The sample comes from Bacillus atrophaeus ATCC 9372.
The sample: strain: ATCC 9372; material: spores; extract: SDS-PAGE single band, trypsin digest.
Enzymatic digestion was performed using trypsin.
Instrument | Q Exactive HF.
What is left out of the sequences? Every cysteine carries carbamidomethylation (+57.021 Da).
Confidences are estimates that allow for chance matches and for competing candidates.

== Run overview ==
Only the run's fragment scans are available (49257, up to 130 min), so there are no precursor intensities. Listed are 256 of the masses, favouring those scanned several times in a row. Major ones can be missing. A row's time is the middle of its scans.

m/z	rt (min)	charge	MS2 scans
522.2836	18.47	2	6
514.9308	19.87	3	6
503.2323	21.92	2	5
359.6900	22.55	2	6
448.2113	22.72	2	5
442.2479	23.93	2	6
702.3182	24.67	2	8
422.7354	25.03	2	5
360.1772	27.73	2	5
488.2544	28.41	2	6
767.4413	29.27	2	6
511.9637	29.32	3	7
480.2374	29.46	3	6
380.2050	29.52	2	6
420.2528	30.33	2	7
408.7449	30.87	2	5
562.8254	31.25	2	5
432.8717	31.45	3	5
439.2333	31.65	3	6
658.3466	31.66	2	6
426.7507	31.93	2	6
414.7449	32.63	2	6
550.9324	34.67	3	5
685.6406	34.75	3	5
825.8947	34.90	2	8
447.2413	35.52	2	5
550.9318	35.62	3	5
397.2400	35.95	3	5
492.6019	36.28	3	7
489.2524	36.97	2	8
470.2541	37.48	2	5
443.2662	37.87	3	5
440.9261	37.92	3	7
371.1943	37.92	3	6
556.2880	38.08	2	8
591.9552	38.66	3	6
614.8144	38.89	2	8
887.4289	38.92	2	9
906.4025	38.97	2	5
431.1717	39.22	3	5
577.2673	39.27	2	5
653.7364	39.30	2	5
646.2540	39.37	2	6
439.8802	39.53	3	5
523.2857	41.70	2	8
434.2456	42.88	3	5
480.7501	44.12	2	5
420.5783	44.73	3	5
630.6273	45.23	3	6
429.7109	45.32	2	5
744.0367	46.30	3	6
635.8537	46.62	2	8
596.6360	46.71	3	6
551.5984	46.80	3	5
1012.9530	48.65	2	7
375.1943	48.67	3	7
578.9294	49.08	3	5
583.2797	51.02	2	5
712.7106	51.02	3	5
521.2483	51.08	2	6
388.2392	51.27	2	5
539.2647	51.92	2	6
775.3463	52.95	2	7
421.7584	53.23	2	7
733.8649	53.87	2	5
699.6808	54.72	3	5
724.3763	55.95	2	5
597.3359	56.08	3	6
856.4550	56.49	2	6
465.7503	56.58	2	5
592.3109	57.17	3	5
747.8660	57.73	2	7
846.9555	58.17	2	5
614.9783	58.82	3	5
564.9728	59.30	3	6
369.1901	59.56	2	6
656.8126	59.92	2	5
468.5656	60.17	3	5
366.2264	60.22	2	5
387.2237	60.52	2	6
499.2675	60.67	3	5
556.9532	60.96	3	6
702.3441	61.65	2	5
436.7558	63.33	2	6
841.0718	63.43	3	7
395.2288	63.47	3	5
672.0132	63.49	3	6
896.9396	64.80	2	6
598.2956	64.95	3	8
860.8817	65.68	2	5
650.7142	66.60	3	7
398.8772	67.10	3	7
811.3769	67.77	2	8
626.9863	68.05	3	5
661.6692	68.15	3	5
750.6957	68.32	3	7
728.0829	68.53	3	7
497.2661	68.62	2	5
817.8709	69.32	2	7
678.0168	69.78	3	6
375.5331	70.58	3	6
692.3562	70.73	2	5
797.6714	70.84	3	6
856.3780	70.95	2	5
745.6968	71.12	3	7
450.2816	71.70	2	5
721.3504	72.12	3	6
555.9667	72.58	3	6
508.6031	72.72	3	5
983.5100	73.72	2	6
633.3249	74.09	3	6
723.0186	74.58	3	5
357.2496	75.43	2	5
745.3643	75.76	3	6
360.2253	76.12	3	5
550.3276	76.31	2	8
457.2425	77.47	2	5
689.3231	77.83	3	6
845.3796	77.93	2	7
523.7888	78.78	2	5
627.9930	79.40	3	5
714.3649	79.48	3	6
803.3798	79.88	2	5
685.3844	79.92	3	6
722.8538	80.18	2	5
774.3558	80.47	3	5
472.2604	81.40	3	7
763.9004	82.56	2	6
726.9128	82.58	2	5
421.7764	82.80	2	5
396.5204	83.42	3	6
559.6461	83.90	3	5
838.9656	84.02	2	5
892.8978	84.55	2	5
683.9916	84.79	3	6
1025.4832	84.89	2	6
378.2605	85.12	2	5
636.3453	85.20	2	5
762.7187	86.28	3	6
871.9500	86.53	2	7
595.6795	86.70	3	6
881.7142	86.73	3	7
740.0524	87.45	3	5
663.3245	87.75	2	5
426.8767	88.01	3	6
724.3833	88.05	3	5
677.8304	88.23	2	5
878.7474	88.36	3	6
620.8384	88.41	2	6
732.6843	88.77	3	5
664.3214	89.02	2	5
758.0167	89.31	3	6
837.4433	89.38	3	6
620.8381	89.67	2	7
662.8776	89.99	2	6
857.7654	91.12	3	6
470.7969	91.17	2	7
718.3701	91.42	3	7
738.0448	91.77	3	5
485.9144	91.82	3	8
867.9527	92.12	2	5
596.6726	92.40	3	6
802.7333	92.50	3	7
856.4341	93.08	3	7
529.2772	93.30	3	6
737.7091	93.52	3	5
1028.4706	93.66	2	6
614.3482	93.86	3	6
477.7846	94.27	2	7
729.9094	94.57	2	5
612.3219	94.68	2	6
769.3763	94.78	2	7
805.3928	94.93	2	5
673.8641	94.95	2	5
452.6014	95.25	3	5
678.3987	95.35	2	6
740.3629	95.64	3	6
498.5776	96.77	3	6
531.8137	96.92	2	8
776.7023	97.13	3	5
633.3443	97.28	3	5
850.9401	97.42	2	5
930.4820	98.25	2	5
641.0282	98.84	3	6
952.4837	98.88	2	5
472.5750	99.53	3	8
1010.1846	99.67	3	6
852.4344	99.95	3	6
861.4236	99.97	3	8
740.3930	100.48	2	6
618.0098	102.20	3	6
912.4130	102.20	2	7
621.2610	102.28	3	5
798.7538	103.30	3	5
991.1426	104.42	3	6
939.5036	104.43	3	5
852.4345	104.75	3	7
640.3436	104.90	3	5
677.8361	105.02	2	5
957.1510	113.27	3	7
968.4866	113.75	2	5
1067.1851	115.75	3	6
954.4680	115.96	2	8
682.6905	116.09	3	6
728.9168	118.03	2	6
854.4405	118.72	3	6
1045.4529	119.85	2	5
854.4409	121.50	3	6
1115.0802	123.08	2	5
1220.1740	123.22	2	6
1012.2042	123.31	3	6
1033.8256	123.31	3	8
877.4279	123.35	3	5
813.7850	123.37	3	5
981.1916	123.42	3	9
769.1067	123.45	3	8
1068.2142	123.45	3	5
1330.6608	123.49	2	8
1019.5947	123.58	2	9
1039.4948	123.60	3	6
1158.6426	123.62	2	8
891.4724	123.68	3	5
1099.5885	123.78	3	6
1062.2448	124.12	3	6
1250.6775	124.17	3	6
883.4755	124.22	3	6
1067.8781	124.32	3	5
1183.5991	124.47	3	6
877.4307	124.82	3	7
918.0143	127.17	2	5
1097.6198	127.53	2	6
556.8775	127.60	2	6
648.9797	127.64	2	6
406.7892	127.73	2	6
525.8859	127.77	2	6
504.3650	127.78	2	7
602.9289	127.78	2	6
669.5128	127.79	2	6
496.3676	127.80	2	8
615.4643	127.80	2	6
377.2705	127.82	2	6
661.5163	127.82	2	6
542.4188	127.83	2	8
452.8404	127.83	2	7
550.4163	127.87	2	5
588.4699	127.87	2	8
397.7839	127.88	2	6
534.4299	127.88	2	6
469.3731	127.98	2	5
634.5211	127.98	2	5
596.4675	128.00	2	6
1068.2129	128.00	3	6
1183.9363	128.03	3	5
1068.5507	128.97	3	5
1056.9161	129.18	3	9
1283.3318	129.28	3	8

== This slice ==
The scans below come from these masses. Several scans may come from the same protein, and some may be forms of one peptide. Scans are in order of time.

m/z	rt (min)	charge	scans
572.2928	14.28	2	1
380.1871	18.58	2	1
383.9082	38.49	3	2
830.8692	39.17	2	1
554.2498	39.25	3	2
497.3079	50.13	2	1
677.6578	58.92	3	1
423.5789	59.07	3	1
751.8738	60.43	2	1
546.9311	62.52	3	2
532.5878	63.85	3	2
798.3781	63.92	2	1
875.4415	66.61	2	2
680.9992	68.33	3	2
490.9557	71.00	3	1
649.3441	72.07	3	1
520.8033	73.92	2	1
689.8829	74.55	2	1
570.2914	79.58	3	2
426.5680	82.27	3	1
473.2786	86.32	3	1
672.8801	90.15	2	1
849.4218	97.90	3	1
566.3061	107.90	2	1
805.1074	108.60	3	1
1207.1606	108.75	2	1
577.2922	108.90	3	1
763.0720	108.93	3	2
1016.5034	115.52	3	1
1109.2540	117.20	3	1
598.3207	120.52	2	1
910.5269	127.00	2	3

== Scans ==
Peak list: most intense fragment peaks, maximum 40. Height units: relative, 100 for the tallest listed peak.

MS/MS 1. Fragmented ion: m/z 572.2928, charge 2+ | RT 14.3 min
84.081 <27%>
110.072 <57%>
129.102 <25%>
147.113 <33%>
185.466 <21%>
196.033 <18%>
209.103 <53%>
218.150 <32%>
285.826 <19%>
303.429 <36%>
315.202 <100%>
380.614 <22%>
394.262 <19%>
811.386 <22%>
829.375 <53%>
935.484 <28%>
Best match: HATKEFDPAK
Match confidence: 90%
Peak labels: {"y1": 147.113, "y2": 218.150, "y3": 315.202, "y8": 935.484, "b2": 209.103, "b7": 829.375, "y1-H2O": 129.102, "immonium K-NH3": 84.081, "immonium H": 110.072}

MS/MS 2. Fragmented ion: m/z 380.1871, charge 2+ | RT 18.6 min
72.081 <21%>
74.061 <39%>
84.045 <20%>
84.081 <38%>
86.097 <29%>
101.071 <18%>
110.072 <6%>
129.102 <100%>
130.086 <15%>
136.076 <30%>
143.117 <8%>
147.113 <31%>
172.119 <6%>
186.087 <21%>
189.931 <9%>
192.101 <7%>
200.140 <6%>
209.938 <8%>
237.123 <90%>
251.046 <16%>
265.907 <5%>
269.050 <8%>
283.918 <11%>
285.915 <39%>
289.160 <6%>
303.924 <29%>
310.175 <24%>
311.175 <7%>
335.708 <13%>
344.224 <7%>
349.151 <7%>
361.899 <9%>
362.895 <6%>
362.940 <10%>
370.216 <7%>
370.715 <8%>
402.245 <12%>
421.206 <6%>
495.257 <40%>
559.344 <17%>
Best match: no confident match

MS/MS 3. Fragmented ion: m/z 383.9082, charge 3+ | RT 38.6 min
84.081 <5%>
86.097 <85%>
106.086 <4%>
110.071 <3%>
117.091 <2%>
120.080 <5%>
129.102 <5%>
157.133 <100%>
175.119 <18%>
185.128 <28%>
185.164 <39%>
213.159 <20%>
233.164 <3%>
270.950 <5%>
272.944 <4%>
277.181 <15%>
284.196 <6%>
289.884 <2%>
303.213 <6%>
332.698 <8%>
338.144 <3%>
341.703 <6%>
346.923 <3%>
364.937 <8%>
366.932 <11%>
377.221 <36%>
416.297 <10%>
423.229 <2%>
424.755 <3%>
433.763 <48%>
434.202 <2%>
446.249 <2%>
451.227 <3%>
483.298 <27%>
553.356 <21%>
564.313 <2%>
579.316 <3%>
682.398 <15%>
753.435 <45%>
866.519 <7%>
Best match: AIVLAEHLKR
Match confidence: 99%
Peak labels: {"y1": 175.119, "y2": 303.213, "y3": 416.297, "y4": 553.356, "y4++": 277.181, "y5": 682.398, "y5++": 341.703, "y6": 753.435, "y6++": 377.221, "y7": 866.519, "y7++": 433.763, "y8++": 483.298, "b2": 185.128, "b3": 284.196, "y5-H2O++": 332.698, "y7-H2O++": 424.755, "a2": 157.133, "int. IV-CO": 185.164, "int. IV": 213.159, "int. AEH": 338.144, "int. LAEH": 451.227, "immonium K-NH3": 84.081, "immonium L/I": 86.097, "immonium H": 110.071}

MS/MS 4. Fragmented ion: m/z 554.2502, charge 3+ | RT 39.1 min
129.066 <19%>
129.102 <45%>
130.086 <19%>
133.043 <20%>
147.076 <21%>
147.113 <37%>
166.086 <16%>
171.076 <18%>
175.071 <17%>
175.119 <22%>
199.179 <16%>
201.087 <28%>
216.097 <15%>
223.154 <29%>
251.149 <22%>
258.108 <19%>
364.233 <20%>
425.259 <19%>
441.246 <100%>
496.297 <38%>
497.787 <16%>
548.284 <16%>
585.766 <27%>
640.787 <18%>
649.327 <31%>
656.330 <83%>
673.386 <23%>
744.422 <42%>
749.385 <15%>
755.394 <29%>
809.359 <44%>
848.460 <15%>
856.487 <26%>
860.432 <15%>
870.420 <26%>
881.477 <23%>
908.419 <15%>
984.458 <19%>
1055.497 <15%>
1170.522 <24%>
Best match: SSTSQDANDVCAHIR
Match confidence: 99%
Peak labels: {"y1": 175.119, "y3": 425.259, "y4": 496.297, "y5": 656.330, "y6": 755.394, "y7": 870.420, "y8": 984.458, "y9": 1055.497, "y10": 1170.522, "y10++": 585.766, "b2": 175.071, "y11-H2O++": 640.787, "b3-H2O": 258.108, "a2": 147.076, "immonium C(cam)": 133.043}

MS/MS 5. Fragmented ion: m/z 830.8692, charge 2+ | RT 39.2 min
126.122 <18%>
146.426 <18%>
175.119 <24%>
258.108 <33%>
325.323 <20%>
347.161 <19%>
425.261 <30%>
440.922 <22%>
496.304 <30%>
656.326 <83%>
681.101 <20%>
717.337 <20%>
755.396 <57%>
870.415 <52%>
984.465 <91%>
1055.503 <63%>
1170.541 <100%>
The same neutral mass as scan 4, in a different charge state and at about the same time. Shared peaks include scan 4's y3, y4, y5, y6, y7, y8, y9 and y10.
Best match: SSTSQDANDVCAHIR
Match confidence: 99%
Peak labels: {"y1": 175.119, "y3": 425.261, "y4": 496.304, "y5": 656.326, "y6": 755.396, "y7": 870.415, "y8": 984.465, "y9": 1055.503, "y10": 1170.541, "b3-H2O": 258.108}

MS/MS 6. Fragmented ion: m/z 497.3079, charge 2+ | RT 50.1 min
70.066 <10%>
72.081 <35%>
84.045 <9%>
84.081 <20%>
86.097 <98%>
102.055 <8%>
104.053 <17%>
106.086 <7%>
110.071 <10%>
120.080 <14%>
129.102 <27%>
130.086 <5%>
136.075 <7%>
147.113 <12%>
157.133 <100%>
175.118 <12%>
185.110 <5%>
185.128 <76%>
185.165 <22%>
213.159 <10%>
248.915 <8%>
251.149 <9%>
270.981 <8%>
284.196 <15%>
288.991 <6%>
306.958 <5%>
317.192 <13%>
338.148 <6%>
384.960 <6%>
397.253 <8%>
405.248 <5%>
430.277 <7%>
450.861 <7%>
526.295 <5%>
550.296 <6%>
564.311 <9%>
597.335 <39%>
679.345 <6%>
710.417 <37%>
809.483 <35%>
Compared with scan 3, the neutral mass is about 156.10 Da lighter. The peaks in common include scan 3's b2 and b3. Shifted by that mass: that scan's y2 to 147.113 (y1 here), y4 to 397.253 (y3 here), y5 to 526.295 (y4 here), y6 to 597.335 (y5 here), y7 to 710.417 (y6 here).
Best match: AIVLAEHLK
Match confidence: 99%
Peak labels: {"y1": 147.113, "y3": 397.253, "y4": 526.295, "y5": 597.335, "y6": 710.417, "y7": 809.483, "y7++": 405.248, "b2": 185.128, "b3": 284.196, "y1-H2O": 129.102, "y1-NH3": 130.086, "a2": 157.133, "int. IV-CO": 185.165, "int. IV": 213.159, "int. HL": 251.149, "immonium V": 72.081, "immonium E-H2O": 84.045, "immonium K-NH3": 84.081, "immonium L/I": 86.097, "immonium E": 102.055, "immonium H": 110.071}

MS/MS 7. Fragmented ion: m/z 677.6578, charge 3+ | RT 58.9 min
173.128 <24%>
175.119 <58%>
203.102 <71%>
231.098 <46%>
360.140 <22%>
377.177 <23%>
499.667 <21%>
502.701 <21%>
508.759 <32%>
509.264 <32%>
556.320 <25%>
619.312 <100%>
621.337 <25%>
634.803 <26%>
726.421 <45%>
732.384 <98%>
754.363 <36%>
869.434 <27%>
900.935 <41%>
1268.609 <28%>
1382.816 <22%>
Best match: TEEFQKHDFHLLESDR
Match confidence: 99%
Peak labels: {"y1": 175.119, "y3": 377.177, "y5": 619.312, "y6": 732.384, "y7": 869.434, "y8++": 508.759, "y10": 1268.609, "y10++": 634.803, "y14++": 900.935, "b2": 231.098, "b3": 360.140, "b12-H2O++": 754.363, "a2": 203.102, "y8++ M+1": 509.264}

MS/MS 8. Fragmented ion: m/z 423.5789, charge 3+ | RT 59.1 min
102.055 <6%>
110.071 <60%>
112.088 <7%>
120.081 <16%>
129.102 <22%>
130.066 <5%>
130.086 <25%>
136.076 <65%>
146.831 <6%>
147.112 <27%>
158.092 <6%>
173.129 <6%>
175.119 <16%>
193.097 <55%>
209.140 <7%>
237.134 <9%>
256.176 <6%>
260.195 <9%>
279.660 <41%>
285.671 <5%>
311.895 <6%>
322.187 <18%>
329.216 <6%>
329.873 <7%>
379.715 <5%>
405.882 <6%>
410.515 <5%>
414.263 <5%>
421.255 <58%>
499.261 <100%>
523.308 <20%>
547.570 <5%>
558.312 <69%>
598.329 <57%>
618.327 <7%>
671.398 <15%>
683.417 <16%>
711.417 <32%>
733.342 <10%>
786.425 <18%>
Best match: RVQDVIHVFR
Match confidence: 99%
Peak labels: {"y1": 175.119, "y2": 322.187, "y3": 421.255, "y4": 558.312, "y4++": 279.660, "y5": 671.398, "b2": 256.176, "b4": 499.261, "b5": 598.329, "b6": 711.417, "y1-NH3": 158.092, "a6": 683.417, "int. HV-CO": 209.140, "int. HV": 237.134, "immonium H": 110.071, "immonium R-NH3": 112.088}

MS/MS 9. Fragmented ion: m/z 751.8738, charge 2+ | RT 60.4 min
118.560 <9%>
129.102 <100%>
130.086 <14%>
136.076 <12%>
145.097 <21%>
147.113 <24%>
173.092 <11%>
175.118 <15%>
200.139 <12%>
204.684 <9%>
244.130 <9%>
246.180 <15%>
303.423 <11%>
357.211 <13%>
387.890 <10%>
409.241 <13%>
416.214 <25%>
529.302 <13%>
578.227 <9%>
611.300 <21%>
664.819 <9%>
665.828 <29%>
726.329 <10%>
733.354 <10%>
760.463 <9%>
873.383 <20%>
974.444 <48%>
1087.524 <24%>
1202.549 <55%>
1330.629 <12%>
Best match: TAKDITFDSDYVK
Match confidence: 99%
Peak labels: {"y1": 147.113, "y2": 246.180, "y3": 409.241, "y5": 611.300, "y6": 726.329, "y7": 873.383, "y8": 974.444, "y9": 1087.524, "y10": 1202.549, "y11": 1330.629, "y11++": 665.828, "b2": 173.092, "b4": 416.214, "b5": 529.302, "y1-H2O": 129.102, "y1-NH3": 130.086, "a2": 145.097, "int. AK": 200.139, "int. KD": 244.130, "int. KDI": 357.211, "immonium Y": 136.076}

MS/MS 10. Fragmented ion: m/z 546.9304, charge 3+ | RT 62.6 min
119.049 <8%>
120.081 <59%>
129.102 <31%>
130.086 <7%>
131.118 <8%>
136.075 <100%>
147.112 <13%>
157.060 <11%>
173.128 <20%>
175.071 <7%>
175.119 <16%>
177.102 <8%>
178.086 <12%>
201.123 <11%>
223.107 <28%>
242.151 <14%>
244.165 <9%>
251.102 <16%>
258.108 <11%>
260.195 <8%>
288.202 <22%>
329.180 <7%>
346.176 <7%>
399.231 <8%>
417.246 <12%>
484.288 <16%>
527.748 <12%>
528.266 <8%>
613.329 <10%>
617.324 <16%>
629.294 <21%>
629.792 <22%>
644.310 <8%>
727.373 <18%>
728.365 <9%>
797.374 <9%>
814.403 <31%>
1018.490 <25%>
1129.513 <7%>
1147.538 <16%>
Best match: YSIQEGFSNESHLK
Match confidence: 99%
Peak labels: {"y1": 147.112, "y2": 260.195, "y4": 484.288, "y5": 613.329, "y6": 727.373, "y7": 814.403, "y9": 1018.490, "y10": 1147.538, "b2": 251.102, "y1-H2O": 129.102, "y1-NH3": 130.086, "y7-NH3": 797.374, "y10-H2O": 1129.513, "y11-H2O++": 629.294, "y11-NH3++": 629.792, "b3-H2O": 346.176, "a2": 223.107, "int. SI-CO": 173.128, "int. SI": 201.123, "int. IQ": 242.151, "int. QE": 258.108, "int. SIQ": 329.180, "immonium F": 120.081, "immonium Y": 136.075}

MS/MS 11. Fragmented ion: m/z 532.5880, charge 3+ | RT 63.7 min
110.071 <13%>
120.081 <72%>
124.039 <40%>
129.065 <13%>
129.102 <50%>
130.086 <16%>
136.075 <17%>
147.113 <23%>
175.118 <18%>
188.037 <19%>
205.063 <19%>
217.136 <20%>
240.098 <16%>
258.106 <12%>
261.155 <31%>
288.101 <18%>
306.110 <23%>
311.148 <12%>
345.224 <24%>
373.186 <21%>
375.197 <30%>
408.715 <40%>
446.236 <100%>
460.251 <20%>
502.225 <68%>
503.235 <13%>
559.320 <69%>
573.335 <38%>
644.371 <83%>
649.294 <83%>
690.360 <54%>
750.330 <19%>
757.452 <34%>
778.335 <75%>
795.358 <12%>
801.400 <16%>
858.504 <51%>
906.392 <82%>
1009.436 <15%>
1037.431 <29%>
Best match: TRDEFEQMIANNK
Match confidence: 99%
Peak labels: {"y1": 147.113, "y2": 261.155, "y3": 375.197, "y4": 446.236, "y5": 559.320, "y6": 690.360, "b3": 373.186, "b4": 502.225, "b5": 649.294, "b6": 778.335, "b7": 906.392, "b8": 1037.431, "y1-H2O": 129.102, "y1-NH3": 130.086, "a8": 1009.436, "int. EQ-H2O": 240.098, "int. EQ": 258.106, "immonium F": 120.081}
Looks chimeric with: GM(+15.99)TLAIDAVR (2+, m/z 531.79): y1 175.118, b2 205.063, b3 306.110, y3 345.224, y4 460.251, y5 573.335, y6 644.371, y7 757.452, y8 858.504

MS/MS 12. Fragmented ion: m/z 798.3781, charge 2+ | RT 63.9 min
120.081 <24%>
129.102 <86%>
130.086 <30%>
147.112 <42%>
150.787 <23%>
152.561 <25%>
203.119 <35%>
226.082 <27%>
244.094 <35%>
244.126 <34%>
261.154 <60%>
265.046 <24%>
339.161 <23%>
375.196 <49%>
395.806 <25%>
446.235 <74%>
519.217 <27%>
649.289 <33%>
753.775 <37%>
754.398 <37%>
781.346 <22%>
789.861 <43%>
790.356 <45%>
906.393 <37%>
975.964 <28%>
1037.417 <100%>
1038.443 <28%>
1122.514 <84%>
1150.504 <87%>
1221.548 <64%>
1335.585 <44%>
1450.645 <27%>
Same neutral mass as scan 11, in a different charge state and at about the same time. Recurring here: that scan's b5, b7, b8, y1, y2, y3 and y4.
Best match: TRDEFEQMIANNK
Match confidence: 99%
Peak labels: {"y1": 147.112, "y2": 261.154, "y3": 375.196, "y4": 446.235, "b5": 649.289, "b7": 906.393, "b8": 1037.417, "b8++": 519.217, "b9": 1150.504, "b10": 1221.548, "b11": 1335.585, "y1-H2O": 129.102, "y1-NH3": 130.086, "y2-NH3": 244.126, "a9": 1122.514, "p-NH3++": 789.861, "immonium F": 120.081, "p-NH3++ M+1": 790.356}

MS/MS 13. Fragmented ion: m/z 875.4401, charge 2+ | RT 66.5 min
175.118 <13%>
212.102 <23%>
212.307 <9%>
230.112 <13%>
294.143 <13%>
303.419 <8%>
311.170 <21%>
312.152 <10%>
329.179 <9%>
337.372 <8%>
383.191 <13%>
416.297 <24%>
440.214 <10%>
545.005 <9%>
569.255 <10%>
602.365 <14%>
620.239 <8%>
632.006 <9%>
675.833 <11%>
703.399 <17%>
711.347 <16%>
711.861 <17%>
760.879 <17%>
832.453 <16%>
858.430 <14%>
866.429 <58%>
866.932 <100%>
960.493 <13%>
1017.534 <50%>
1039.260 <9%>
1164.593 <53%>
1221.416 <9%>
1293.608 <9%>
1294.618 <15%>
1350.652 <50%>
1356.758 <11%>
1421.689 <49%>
Best match: QTVAGEFGQETADKLR
Match confidence: 99%
Peak labels: {"y1": 175.118, "y3": 416.297, "y5": 602.365, "y6": 703.399, "y7": 832.453, "y8": 960.493, "y9": 1017.534, "y10": 1164.593, "y12": 1350.652, "y12++": 675.833, "y13": 1421.689, "y13++": 711.347, "y14++": 760.879, "b2": 230.112, "b3": 329.179, "b2-H2O": 212.102, "b3-H2O": 311.170, "b3-NH3": 312.152, "b4-NH3": 383.191, "b5-NH3": 440.214, "b6-NH3": 569.255, "p-H2O++": 866.429, "p-NH3++": 866.932}

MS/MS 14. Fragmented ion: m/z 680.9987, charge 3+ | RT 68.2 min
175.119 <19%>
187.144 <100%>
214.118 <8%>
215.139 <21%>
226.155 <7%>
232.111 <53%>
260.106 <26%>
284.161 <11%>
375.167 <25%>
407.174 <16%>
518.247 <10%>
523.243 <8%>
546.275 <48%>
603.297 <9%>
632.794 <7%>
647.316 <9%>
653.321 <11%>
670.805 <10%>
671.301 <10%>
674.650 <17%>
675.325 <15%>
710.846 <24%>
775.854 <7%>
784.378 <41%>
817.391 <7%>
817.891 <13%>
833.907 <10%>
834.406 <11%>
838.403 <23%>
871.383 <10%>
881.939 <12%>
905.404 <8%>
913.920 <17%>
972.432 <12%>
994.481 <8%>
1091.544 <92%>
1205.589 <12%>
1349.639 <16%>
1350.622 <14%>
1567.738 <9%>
Best match: TICVFAGSNPGVNEEYKR
Match confidence: 99%
Peak labels: {"y1": 175.119, "y6": 838.403, "y8": 994.481, "y9": 1091.544, "y9++": 546.275, "y10": 1205.589, "y10++": 603.297, "y12": 1349.639, "y12++": 675.325, "y13++": 710.846, "y14": 1567.738, "y14++": 784.378, "y15++": 833.907, "y16++": 913.920, "y17+++": 647.316, "b2": 215.139, "b3": 375.167, "y14-NH3++": 775.854, "y16-NH3++": 905.404, "a2": 187.144, "int. VN": 214.118, "int. CV-CO": 232.111, "int. CV": 260.106, "int. CVF": 407.174, "y15++ M+1": 834.406}

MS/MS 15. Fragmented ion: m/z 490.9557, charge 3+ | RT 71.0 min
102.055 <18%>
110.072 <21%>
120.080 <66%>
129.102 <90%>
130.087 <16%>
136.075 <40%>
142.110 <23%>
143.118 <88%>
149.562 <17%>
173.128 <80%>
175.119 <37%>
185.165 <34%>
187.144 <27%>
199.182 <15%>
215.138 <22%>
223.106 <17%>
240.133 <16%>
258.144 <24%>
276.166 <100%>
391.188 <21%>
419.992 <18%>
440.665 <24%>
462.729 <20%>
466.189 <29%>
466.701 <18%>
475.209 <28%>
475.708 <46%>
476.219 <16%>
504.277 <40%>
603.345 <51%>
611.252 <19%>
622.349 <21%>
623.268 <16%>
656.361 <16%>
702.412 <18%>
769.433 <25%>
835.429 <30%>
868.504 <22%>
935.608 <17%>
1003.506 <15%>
Best match: VLEKEGLVVIDTR
Match confidence: 99%
Peak labels: {"y1": 175.119, "y2": 276.166, "y4": 504.277, "y5": 603.345, "y6": 702.412, "b6": 656.361, "a2": 185.165, "immonium E": 102.055}

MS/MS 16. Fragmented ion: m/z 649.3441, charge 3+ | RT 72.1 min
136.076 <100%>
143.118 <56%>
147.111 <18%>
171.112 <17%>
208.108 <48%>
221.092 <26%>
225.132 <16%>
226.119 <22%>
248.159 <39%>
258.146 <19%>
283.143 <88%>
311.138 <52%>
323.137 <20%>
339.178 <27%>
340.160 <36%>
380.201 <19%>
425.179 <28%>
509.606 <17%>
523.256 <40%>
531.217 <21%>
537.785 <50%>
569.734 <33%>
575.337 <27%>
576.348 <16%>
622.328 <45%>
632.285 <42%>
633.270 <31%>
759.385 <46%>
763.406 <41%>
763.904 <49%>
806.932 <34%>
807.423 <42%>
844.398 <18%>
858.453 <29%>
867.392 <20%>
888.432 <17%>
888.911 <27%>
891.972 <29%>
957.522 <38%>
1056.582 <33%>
Best match: YGISPDEKVVVHVSNFR
Match confidence: 99%
Peak labels: {"y4": 523.256, "y5": 622.328, "y6": 759.385, "y6++": 380.201, "y7": 858.453, "y8": 957.522, "y9": 1056.582, "y13++": 763.406, "y14++": 806.932, "y16++": 891.972, "b2": 221.092, "int. GIS": 258.146, "immonium Y": 136.076, "y13++ M+1": 763.904}

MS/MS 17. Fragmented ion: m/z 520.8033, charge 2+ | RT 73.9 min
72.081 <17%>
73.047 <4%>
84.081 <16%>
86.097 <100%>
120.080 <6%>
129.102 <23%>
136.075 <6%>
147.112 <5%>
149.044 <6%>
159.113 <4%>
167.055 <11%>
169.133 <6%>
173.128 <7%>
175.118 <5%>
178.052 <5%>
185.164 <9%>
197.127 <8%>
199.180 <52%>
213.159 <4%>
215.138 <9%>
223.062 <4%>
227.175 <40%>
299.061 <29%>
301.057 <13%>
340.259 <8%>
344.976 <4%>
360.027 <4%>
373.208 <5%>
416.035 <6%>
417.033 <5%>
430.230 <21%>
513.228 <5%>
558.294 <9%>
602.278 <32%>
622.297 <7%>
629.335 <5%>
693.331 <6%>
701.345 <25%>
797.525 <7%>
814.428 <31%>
Best match: LLLVGDGPEK
Match confidence: 99%
Peak labels: {"y1": 147.112, "y3": 373.208, "y4": 430.230, "y6": 602.278, "y7": 701.345, "y8": 814.428, "b2": 227.175, "b3": 340.259, "y1-H2O": 129.102, "a2": 199.180, "int. LV-CO": 185.164, "int. LV": 213.159, "immonium V": 72.081, "immonium K-NH3": 84.081, "immonium L/I": 86.097}

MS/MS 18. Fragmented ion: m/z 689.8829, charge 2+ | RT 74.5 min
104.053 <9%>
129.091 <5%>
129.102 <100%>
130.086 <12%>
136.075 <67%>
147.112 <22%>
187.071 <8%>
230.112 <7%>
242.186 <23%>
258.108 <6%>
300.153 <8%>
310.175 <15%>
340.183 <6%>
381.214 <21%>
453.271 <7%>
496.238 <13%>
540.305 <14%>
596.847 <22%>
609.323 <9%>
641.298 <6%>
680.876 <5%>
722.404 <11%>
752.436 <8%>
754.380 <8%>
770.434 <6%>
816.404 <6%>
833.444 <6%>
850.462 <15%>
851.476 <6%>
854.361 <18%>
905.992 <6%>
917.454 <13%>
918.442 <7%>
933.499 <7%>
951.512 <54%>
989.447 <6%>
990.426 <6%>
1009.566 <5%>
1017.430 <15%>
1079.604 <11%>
Best match: ADLKTQIIDAYK
Match confidence: 99%
Peak labels: {"y1": 147.112, "y2": 310.175, "y3": 381.214, "y4": 496.238, "y5": 609.323, "y6": 722.404, "y7": 850.462, "y8": 951.512, "y9": 1079.604, "y9++": 540.305, "y10++": 596.847, "b2": 187.071, "b3": 300.153, "b7": 770.434, "y1-H2O": 129.102, "y1-NH3": 130.086, "y7-NH3": 833.444, "y8-H2O": 933.499, "b7-H2O": 752.436, "p-H2O++": 680.876, "int. TQ": 230.112, "int. LK": 242.186, "immonium Y": 136.075}
Looks chimeric with: RFEEEYYMYLDQNHK (3+, m/z 688.98): y5 641.298, y6 754.380, b6 854.361, b7 1017.430

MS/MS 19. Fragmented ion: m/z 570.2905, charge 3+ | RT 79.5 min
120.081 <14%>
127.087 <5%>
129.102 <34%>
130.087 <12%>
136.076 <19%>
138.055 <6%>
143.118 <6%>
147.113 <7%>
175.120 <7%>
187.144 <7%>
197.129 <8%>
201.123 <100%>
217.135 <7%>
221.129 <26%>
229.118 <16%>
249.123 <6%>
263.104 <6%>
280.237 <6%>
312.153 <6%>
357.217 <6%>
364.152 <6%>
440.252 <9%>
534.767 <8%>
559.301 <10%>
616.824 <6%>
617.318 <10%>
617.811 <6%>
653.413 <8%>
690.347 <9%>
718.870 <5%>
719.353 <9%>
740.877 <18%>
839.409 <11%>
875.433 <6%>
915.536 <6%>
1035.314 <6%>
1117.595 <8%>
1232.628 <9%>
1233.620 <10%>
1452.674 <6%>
Best match: DITFDSDYVKQHLK
Match confidence: 99%
Peak labels: {"y1": 147.113, "y5": 653.413, "y7": 915.536, "y9": 1117.595, "y9++": 559.301, "y10": 1232.628, "y10++": 616.824, "y11++": 690.347, "y12++": 740.877, "b2": 229.118, "y1-H2O": 129.102, "y1-NH3": 130.087, "b3-H2O": 312.153, "a2": 201.123, "int. TF-CO": 221.129, "int. TF": 249.123, "int. FD": 263.104, "int. TFD": 364.152, "immonium F": 120.081, "immonium Y": 136.076}

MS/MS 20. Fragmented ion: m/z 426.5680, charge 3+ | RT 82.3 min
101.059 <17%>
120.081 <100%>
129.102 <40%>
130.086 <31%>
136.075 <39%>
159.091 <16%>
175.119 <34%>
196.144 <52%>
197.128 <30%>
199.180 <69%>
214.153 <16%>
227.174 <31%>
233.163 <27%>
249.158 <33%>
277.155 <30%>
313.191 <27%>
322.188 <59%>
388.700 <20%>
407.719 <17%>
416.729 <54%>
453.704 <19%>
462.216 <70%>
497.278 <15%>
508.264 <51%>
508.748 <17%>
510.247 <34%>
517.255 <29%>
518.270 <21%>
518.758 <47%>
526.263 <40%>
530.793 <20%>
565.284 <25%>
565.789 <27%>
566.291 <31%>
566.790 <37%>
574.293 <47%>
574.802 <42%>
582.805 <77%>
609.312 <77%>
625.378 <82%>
Best match: LKPGERIVEAK with a calcium ion in place of two protons (+37.947 Da) (unlocalised)
Match confidence: 40%
Peak labels: {"y9++": 518.758, "y10++": 582.805, "b7++": 416.729, "b10++": 566.291, "y1-H2O": 129.102, "y1-NH3": 130.086, "y9-NH3++": 510.247, "y10-NH3++": 574.293, "b7-H2O++": 407.719, "b10++ M+1": 566.790}

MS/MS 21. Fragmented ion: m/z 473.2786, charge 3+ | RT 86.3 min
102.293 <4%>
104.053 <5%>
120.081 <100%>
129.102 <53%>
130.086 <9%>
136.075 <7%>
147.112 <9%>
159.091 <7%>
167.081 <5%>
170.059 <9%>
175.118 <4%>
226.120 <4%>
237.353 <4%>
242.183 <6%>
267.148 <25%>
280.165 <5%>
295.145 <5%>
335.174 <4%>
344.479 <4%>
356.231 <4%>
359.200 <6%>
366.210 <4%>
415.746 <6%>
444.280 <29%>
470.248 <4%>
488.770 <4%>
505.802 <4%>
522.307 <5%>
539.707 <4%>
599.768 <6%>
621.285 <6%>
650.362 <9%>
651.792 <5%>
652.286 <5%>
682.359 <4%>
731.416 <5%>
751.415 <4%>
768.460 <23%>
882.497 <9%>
Best match: FFLKNPNIPSLK
Match confidence: 99%
Peak labels: {"y1": 147.112, "y4": 444.280, "y7": 768.460, "y8": 882.497, "y9++": 505.802, "b2": 295.145, "b5": 650.362, "y1-H2O": 129.102, "y1-NH3": 130.086, "y2-H2O": 242.183, "a2": 267.148, "int. LKN": 356.231, "immonium F": 120.081}

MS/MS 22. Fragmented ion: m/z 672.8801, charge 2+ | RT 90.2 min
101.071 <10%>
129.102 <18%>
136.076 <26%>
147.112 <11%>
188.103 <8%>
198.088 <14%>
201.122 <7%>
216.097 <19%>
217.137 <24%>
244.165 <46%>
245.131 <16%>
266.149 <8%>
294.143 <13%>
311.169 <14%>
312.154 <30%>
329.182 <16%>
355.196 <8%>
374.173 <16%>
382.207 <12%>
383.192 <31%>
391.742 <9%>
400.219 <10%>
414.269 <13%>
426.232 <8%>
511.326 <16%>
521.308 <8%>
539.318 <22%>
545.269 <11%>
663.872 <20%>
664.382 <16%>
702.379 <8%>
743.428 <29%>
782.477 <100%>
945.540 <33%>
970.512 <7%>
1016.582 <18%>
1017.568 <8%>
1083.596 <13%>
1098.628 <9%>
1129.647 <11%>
Best match: QSLAYPTGIGLPK
Match confidence: 99%
Peak labels: {"y1": 147.112, "y2": 244.165, "y4": 414.269, "y8": 782.477, "y8++": 391.742, "y9": 945.540, "y10": 1016.582, "b2": 216.097, "b3": 329.182, "b4": 400.219, "y1-H2O": 129.102, "b2-H2O": 198.088, "b3-H2O": 311.169, "b3-NH3": 312.154, "b4-H2O": 382.207, "b4-NH3": 383.192, "b5-H2O": 545.269, "a1": 101.071, "a2": 188.103, "p-H2O++": 663.872, "int. SL": 201.122, "int. PTGIG": 426.232, "int. PTGIGL": 539.318, "immonium Y": 136.076}

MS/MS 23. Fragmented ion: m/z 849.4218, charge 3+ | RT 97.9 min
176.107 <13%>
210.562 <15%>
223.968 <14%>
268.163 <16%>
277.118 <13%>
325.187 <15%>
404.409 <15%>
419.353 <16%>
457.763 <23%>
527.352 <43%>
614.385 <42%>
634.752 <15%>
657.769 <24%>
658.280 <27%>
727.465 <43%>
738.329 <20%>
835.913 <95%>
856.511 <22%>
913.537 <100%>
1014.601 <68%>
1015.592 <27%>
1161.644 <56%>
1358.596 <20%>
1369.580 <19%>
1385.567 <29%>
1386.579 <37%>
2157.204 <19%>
Best match: VGAQNMHFEENGAFTGEISPVALK
Match confidence: 90%
Peak labels: {"y5": 527.352, "y6": 614.385, "y7": 727.465, "y8": 856.511, "y9": 913.537, "y11": 1161.644, "b7": 738.329, "b12++": 657.769, "b13": 1385.567, "int. PVA": 268.163, "int. FE": 277.118, "b13 M+1": 1386.579}

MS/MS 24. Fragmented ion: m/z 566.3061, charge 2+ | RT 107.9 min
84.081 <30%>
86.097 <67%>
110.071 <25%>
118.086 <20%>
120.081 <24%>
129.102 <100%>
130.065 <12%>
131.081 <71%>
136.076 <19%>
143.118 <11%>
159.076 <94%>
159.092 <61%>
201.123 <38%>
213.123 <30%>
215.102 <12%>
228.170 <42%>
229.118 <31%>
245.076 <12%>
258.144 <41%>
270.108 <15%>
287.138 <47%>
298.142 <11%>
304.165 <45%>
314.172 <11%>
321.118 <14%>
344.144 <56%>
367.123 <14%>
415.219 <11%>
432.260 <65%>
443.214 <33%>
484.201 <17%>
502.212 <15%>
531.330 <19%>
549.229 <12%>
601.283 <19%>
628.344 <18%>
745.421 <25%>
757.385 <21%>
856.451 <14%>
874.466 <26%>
Best match: SAVEDVVKWV
Match confidence: 99%
Peak labels: {"y1": 118.086, "y2": 304.165, "y3": 432.260, "y4": 531.330, "y6": 745.421, "y7": 874.466, "b2": 159.076, "b3": 258.144, "b5": 502.212, "b6": 601.283, "y7-H2O": 856.451, "b5-H2O": 484.201, "a2": 131.081, "int. VE-CO": 201.123, "int. DV": 215.102, "int. VK": 228.170, "int. VE": 229.118, "int. ED": 245.076, "int. DVV": 314.172, "int. VED": 344.144, "int. VEDV": 443.214, "immonium K-NH3": 84.081, "immonium W": 159.092}

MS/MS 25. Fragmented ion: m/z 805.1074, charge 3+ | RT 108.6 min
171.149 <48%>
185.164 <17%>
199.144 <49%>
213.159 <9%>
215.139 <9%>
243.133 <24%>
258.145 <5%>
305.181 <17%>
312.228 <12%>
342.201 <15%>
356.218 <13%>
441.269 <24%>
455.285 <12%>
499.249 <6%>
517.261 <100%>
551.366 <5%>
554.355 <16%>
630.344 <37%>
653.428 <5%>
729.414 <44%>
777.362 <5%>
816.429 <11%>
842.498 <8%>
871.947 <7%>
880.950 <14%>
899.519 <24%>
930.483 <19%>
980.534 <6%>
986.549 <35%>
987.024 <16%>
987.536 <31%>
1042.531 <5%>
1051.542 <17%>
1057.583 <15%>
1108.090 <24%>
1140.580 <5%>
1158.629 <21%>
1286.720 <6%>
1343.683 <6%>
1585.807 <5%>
Best match: VVIELVESEEKTASGIVLPDSAK
Match confidence: 99%
Peak labels: {"y3": 305.181, "y5": 517.261, "y6": 630.344, "y7": 729.414, "y8": 842.498, "y9": 899.519, "y10": 986.549, "y11": 1057.583, "y12": 1158.629, "y13": 1286.720, "y16++": 816.429, "y17++": 880.950, "y18++": 930.483, "y19++": 987.024, "y20++": 1051.542, "y21++": 1108.090, "b2": 199.144, "b3": 312.228, "b4": 441.269, "b5": 554.355, "b6": 653.428, "y5-H2O": 499.249, "y17-H2O++": 871.947, "y20-H2O++": 1042.531, "b9-H2O": 980.534, "a2": 171.149, "int. VI-CO": 185.164, "int. VI": 213.159, "int. IE-CO": 215.139, "int. IE": 243.133, "int. EK": 258.145, "int. VIE": 342.201, "int. IEL": 356.218, "int. VIEL": 455.285}

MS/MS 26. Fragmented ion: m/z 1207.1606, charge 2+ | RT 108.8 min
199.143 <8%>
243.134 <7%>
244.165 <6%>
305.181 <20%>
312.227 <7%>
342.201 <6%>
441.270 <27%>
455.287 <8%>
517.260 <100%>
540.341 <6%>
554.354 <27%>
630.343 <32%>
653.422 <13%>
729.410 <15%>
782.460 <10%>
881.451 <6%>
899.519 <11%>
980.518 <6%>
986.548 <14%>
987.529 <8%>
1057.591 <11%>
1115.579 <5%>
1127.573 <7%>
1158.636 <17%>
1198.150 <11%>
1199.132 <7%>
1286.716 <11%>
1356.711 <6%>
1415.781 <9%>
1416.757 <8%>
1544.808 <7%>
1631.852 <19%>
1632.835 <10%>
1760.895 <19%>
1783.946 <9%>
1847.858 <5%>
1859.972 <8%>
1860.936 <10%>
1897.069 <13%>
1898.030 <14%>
The same neutral mass as scan 25, at another charge and at about the same time. Recurring here: that scan's y5, y6, y7, y9, y10, y11, y12 and y13.
Best match: VVIELVESEEKTASGIVLPDSAK
Match confidence: 99%
Peak labels: {"y3": 305.181, "y5": 517.260, "y6": 630.343, "y7": 729.410, "y9": 899.519, "y10": 986.548, "y11": 1057.591, "y12": 1158.636, "y13": 1286.716, "y14": 1415.781, "y15": 1544.808, "y16": 1631.852, "y17": 1760.895, "y18": 1859.972, "b2": 199.143, "b3": 312.227, "b4": 441.270, "b5": 554.354, "b6": 653.422, "b7": 782.460, "b10": 1127.573, "b12": 1356.711, "b17": 1783.946, "b18": 1897.069, "b9-H2O": 980.518, "p-H2O++": 1198.150, "int. IE": 243.134, "int. VIE": 342.201, "int. VIEL": 455.287}

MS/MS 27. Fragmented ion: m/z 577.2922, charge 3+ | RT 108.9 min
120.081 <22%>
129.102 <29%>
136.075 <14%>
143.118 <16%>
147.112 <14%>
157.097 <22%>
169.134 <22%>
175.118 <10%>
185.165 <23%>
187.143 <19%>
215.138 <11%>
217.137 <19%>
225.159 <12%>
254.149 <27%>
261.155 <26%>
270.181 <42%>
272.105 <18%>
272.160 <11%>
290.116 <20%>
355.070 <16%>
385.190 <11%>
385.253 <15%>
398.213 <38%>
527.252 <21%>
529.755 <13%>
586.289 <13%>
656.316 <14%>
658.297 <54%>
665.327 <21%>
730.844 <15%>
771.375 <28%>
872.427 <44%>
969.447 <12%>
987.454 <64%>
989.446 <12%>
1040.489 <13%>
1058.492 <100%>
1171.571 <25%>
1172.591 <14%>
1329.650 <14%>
Best match: VGLMGTIADTLMEHGGK
Match confidence: 99%
Peak labels: {"y1": 147.112, "y3": 261.155, "y4": 398.213, "y5": 527.252, "y6": 658.297, "y7": 771.375, "y8": 872.427, "y9": 987.454, "y10": 1058.492, "y10++": 529.755, "y11": 1171.571, "y11++": 586.289, "y13": 1329.650, "y13++": 665.327, "y14++": 730.844, "b2": 157.097, "b3": 270.181, "y9-H2O": 969.447, "y10-H2O": 1040.489, "y13-H2O++": 656.316, "a2": 129.102, "int. TI-CO": 187.143, "int. TI": 215.138, "int. GTI-H2O": 254.149, "int. MGT-H2O": 272.105, "int. GTI": 272.160, "int. MGT": 290.116}

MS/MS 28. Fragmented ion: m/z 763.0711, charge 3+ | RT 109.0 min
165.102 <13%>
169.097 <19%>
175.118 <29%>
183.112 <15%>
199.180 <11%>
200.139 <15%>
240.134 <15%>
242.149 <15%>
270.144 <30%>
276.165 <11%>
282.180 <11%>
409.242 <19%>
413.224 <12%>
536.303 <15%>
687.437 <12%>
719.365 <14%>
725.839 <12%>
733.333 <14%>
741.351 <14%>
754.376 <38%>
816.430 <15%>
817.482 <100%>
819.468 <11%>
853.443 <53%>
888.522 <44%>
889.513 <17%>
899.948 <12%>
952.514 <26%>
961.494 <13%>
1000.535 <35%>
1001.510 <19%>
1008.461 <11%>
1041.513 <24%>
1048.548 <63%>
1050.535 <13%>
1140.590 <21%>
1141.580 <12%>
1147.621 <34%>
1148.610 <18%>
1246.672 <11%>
Best match: SSIPAADKAEAVVCAPALFLEK
Match confidence: 90%
Peak labels: {"y4": 536.303, "y7": 817.482, "y7++": 409.242, "y8": 888.522, "y9": 1048.548, "y10": 1147.621, "y11": 1246.672, "y19++": 1000.535, "b11": 1041.513, "b12": 1140.590, "b3-H2O": 270.144, "int. PA": 169.097, "int. KA": 200.139, "int. PAA": 240.134, "int. IPA": 282.180}

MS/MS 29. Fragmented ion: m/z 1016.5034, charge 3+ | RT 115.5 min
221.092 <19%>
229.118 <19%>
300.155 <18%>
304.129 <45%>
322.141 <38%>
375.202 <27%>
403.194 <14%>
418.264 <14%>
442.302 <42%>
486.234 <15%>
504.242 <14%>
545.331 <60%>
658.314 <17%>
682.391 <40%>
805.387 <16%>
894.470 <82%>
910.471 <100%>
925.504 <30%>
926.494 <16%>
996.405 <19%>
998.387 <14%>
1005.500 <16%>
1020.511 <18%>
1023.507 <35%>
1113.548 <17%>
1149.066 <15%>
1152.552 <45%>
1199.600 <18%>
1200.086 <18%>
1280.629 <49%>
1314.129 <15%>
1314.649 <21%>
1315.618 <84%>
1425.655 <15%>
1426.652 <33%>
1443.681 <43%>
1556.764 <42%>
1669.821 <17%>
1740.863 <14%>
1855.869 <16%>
Best match: YGTVTQTAWALDALLQYEEPDHPSITK
Match confidence: 99%
Peak labels: {"y5": 545.331, "y6": 682.391, "y8": 894.470, "y9": 1023.507, "y10": 1152.552, "y11": 1315.618, "y11++": 658.314, "y12": 1443.681, "y13": 1556.764, "y14": 1669.821, "y15": 1740.863, "y18++": 1020.511, "y19++": 1113.548, "y20++": 1149.066, "y21++": 1199.600, "y23++": 1314.129, "b2": 221.092, "b3": 322.141, "y9-H2O": 1005.500, "y12-H2O": 1425.655, "y12-NH3": 1426.652, "b3-H2O": 304.129, "b4-H2O": 403.194, "b5-H2O": 504.242, "b8-NH3": 805.387, "int. LD": 229.118, "int. ALD": 300.155, "int. WALD": 486.234}

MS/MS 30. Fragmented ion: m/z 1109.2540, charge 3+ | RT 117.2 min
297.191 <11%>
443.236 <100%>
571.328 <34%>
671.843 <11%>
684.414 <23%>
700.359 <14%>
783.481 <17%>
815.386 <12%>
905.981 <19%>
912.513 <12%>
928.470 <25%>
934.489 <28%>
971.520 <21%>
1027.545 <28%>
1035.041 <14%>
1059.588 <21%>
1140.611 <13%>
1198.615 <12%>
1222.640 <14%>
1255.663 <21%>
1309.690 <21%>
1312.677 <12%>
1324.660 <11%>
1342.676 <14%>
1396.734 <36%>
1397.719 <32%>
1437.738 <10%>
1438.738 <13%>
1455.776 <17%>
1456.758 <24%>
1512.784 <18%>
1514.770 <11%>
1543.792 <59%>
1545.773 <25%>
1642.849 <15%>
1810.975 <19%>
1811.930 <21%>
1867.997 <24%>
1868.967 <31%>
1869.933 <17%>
Best match: no reliable match
Some peaks fit a peptide that may have been co-isolated: SLNGEKADIVLDSIGPAVFSSYFEVLKPNGR (3+, m/z 1108.25): y4 443.236, y5 571.328, y6 684.414, b7 700.359, y7 783.481, b8 815.386, b9 928.470, b10 1027.545, y9 1059.588, y11 1309.690, b14 1455.776, b15 1512.784, y13 1543.792, y14 1642.849

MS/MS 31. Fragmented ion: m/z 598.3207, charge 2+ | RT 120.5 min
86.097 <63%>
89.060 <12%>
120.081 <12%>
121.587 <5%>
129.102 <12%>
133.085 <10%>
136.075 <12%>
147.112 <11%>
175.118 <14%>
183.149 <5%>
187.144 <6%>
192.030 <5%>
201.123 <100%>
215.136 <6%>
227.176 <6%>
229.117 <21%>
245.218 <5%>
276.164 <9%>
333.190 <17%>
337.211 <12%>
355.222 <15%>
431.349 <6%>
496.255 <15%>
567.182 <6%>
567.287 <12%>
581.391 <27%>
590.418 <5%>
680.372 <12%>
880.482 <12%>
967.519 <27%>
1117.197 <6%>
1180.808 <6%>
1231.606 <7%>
Best match: DLSSILAYWK
Match confidence: 99%
Peak labels: {"y1": 147.112, "y2": 333.190, "y3": 496.255, "y4": 567.287, "y5": 680.372, "y7": 880.482, "y8": 967.519, "b2": 229.117, "y1-H2O": 129.102, "a2": 201.123, "int. IL": 227.176, "immonium L/I": 86.097, "immonium Y": 136.075}

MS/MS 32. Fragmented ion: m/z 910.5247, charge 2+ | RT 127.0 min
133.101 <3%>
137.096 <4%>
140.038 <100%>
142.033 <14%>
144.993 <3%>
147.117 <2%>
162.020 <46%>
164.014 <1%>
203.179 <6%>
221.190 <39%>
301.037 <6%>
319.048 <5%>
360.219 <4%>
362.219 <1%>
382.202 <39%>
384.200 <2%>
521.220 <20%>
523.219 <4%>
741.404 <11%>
Best match: not identified

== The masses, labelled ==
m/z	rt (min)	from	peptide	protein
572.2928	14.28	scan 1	HATKEFDPAK	NAD(P)H-flavin oxidoreductase (A0ABM5LTT6)
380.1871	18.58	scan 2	unknown	-
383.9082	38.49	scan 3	AIVLAEHLKR	gmk
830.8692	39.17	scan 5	SSTSQDANDVCAHIR	tpiA
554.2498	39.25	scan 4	SSTSQDANDVCAHIR	tpiA
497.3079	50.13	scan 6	AIVLAEHLK	gmk
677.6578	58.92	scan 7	TEEFQKHDFHLLESDR	NAD(P)H-flavin oxidoreductase (A0ABM5LTT6)
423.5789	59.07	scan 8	RVQDVIHVFR	N-acetyl-alpha-D-glucosaminyl L-malate synthase BshA (A0ABM5LXX0)
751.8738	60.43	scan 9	TAKDITFDSDYVK	NAD(P)H-flavin oxidoreductase (A0ABM5LTT6)
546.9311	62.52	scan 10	YSIQEGFSNESHLK	Cytokinin riboside 5'-monophosphate phosphoribohydrolase (A0ABM5M1N2)
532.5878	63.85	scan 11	TRDEFEQMIANNK	gmk
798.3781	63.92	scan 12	TRDEFEQMIANNK	gmk
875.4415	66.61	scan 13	QTVAGEFGQETADKLR	tpiA
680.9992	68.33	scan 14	TICVFAGSNPGVNEEYKR	Cytokinin riboside 5'-monophosphate phosphoribohydrolase (A0ABM5M1N2)
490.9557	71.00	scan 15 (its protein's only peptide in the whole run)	VLEKEGLVVIDTR	GntR family transcriptional regulator (A0ABM5M364) (rests on one peptide)
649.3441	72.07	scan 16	YGISPDEKVVVHVSNFR	N-acetyl-alpha-D-glucosaminyl L-malate synthase BshA (A0ABM5LXX0)
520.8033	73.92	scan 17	LLLVGDGPEK	N-acetyl-alpha-D-glucosaminyl L-malate synthase BshA (A0ABM5LXX0)
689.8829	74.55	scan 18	ADLKTQIIDAYK	NAD(P)H-flavin oxidoreductase (A0ABM5LTT6)
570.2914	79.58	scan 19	DITFDSDYVKQHLK	NAD(P)H-flavin oxidoreductase (A0ABM5LTT6)
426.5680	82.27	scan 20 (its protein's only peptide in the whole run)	LKPGERIVEAK plus a calcium ion in place of two protons (+37.947 Da), site not determined (only a guess)	GntR family transcriptional regulator (A0ABM5M364), if the peptide is right (rests on one peptide)
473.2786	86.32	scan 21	FFLKNPNIPSLK	Squalene-hopene cyclase (A0ABM5LXG9)
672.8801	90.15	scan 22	QSLAYPTGIGLPK	Squalene-hopene cyclase (A0ABM5LXG9)
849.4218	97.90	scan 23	VGAQNMHFEENGAFTGEISPVALK	tpiA
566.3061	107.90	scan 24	SAVEDVVKWV	NAD(P)H-flavin oxidoreductase (A0ABM5LTT6)
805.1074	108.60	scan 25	VVIELVESEEKTASGIVLPDSAK	groES
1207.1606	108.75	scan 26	VVIELVESEEKTASGIVLPDSAK	groES
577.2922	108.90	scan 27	VGLMGTIADTLMEHGGK	Cytokinin riboside 5'-monophosphate phosphoribohydrolase (A0ABM5M1N2)
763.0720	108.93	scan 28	SSIPAADKAEAVVCAPALFLEK	tpiA
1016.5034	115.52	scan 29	YGTVTQTAWALDALLQYEEPDHPSITK	Squalene-hopene cyclase (A0ABM5LXG9)
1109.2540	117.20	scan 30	unknown	-
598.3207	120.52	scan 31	DLSSILAYWK	Squalene-hopene cyclase (A0ABM5LXG9)
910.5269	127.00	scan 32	unknown	-

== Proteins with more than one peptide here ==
- Scans 1, 7, 9, 18, 19 and 24: 6 peptides of NAD(P)H-flavin oxidoreductase (BATR1942_01490, A0ABM5LTT6). These scans cover residues 2-13, 16-25, 89-105, 122-137 and 212-221 of its 221 residues.
- Scans 3, 6, 11 and 12: 3 peptides of Guanylate kinase (gmk, A0ABN3Z819). These scans cover residues 58-70 and 181-190 of its 204 residues.
- Scans 4, 5, 13, 23 and 28: 4 peptides of Triosephosphate isomerase (tpiA, A0ABM5M187). These scans cover residues 28-49, 61-84 and 177-207 of its 253 residues.
- Scans 8, 16 and 17: 3 peptides of N-acetyl-alpha-D-glucosaminyl L-malate synthase BshA (BATR1942_09095, A0ABM5LXX0). These scans cover residues 193-209, 213-222 and 232-241 of its 377 residues.
- Scans 10, 14 and 27: 3 peptides of Cytokinin riboside 5'-monophosphate phosphoribohydrolase (BATR1942_15220, A0ABM5M1N2). These scans cover residues 3-20, 43-59 and 148-161 of its 191 residues.
- Scans 21, 22, 29 and 31: 4 peptides of Squalene-hopene cyclase (BATR1942_08330, A0ABM5LXG9). These scans cover residues 184-195, 218-227, 546-572 and 586-598 of its 629 residues.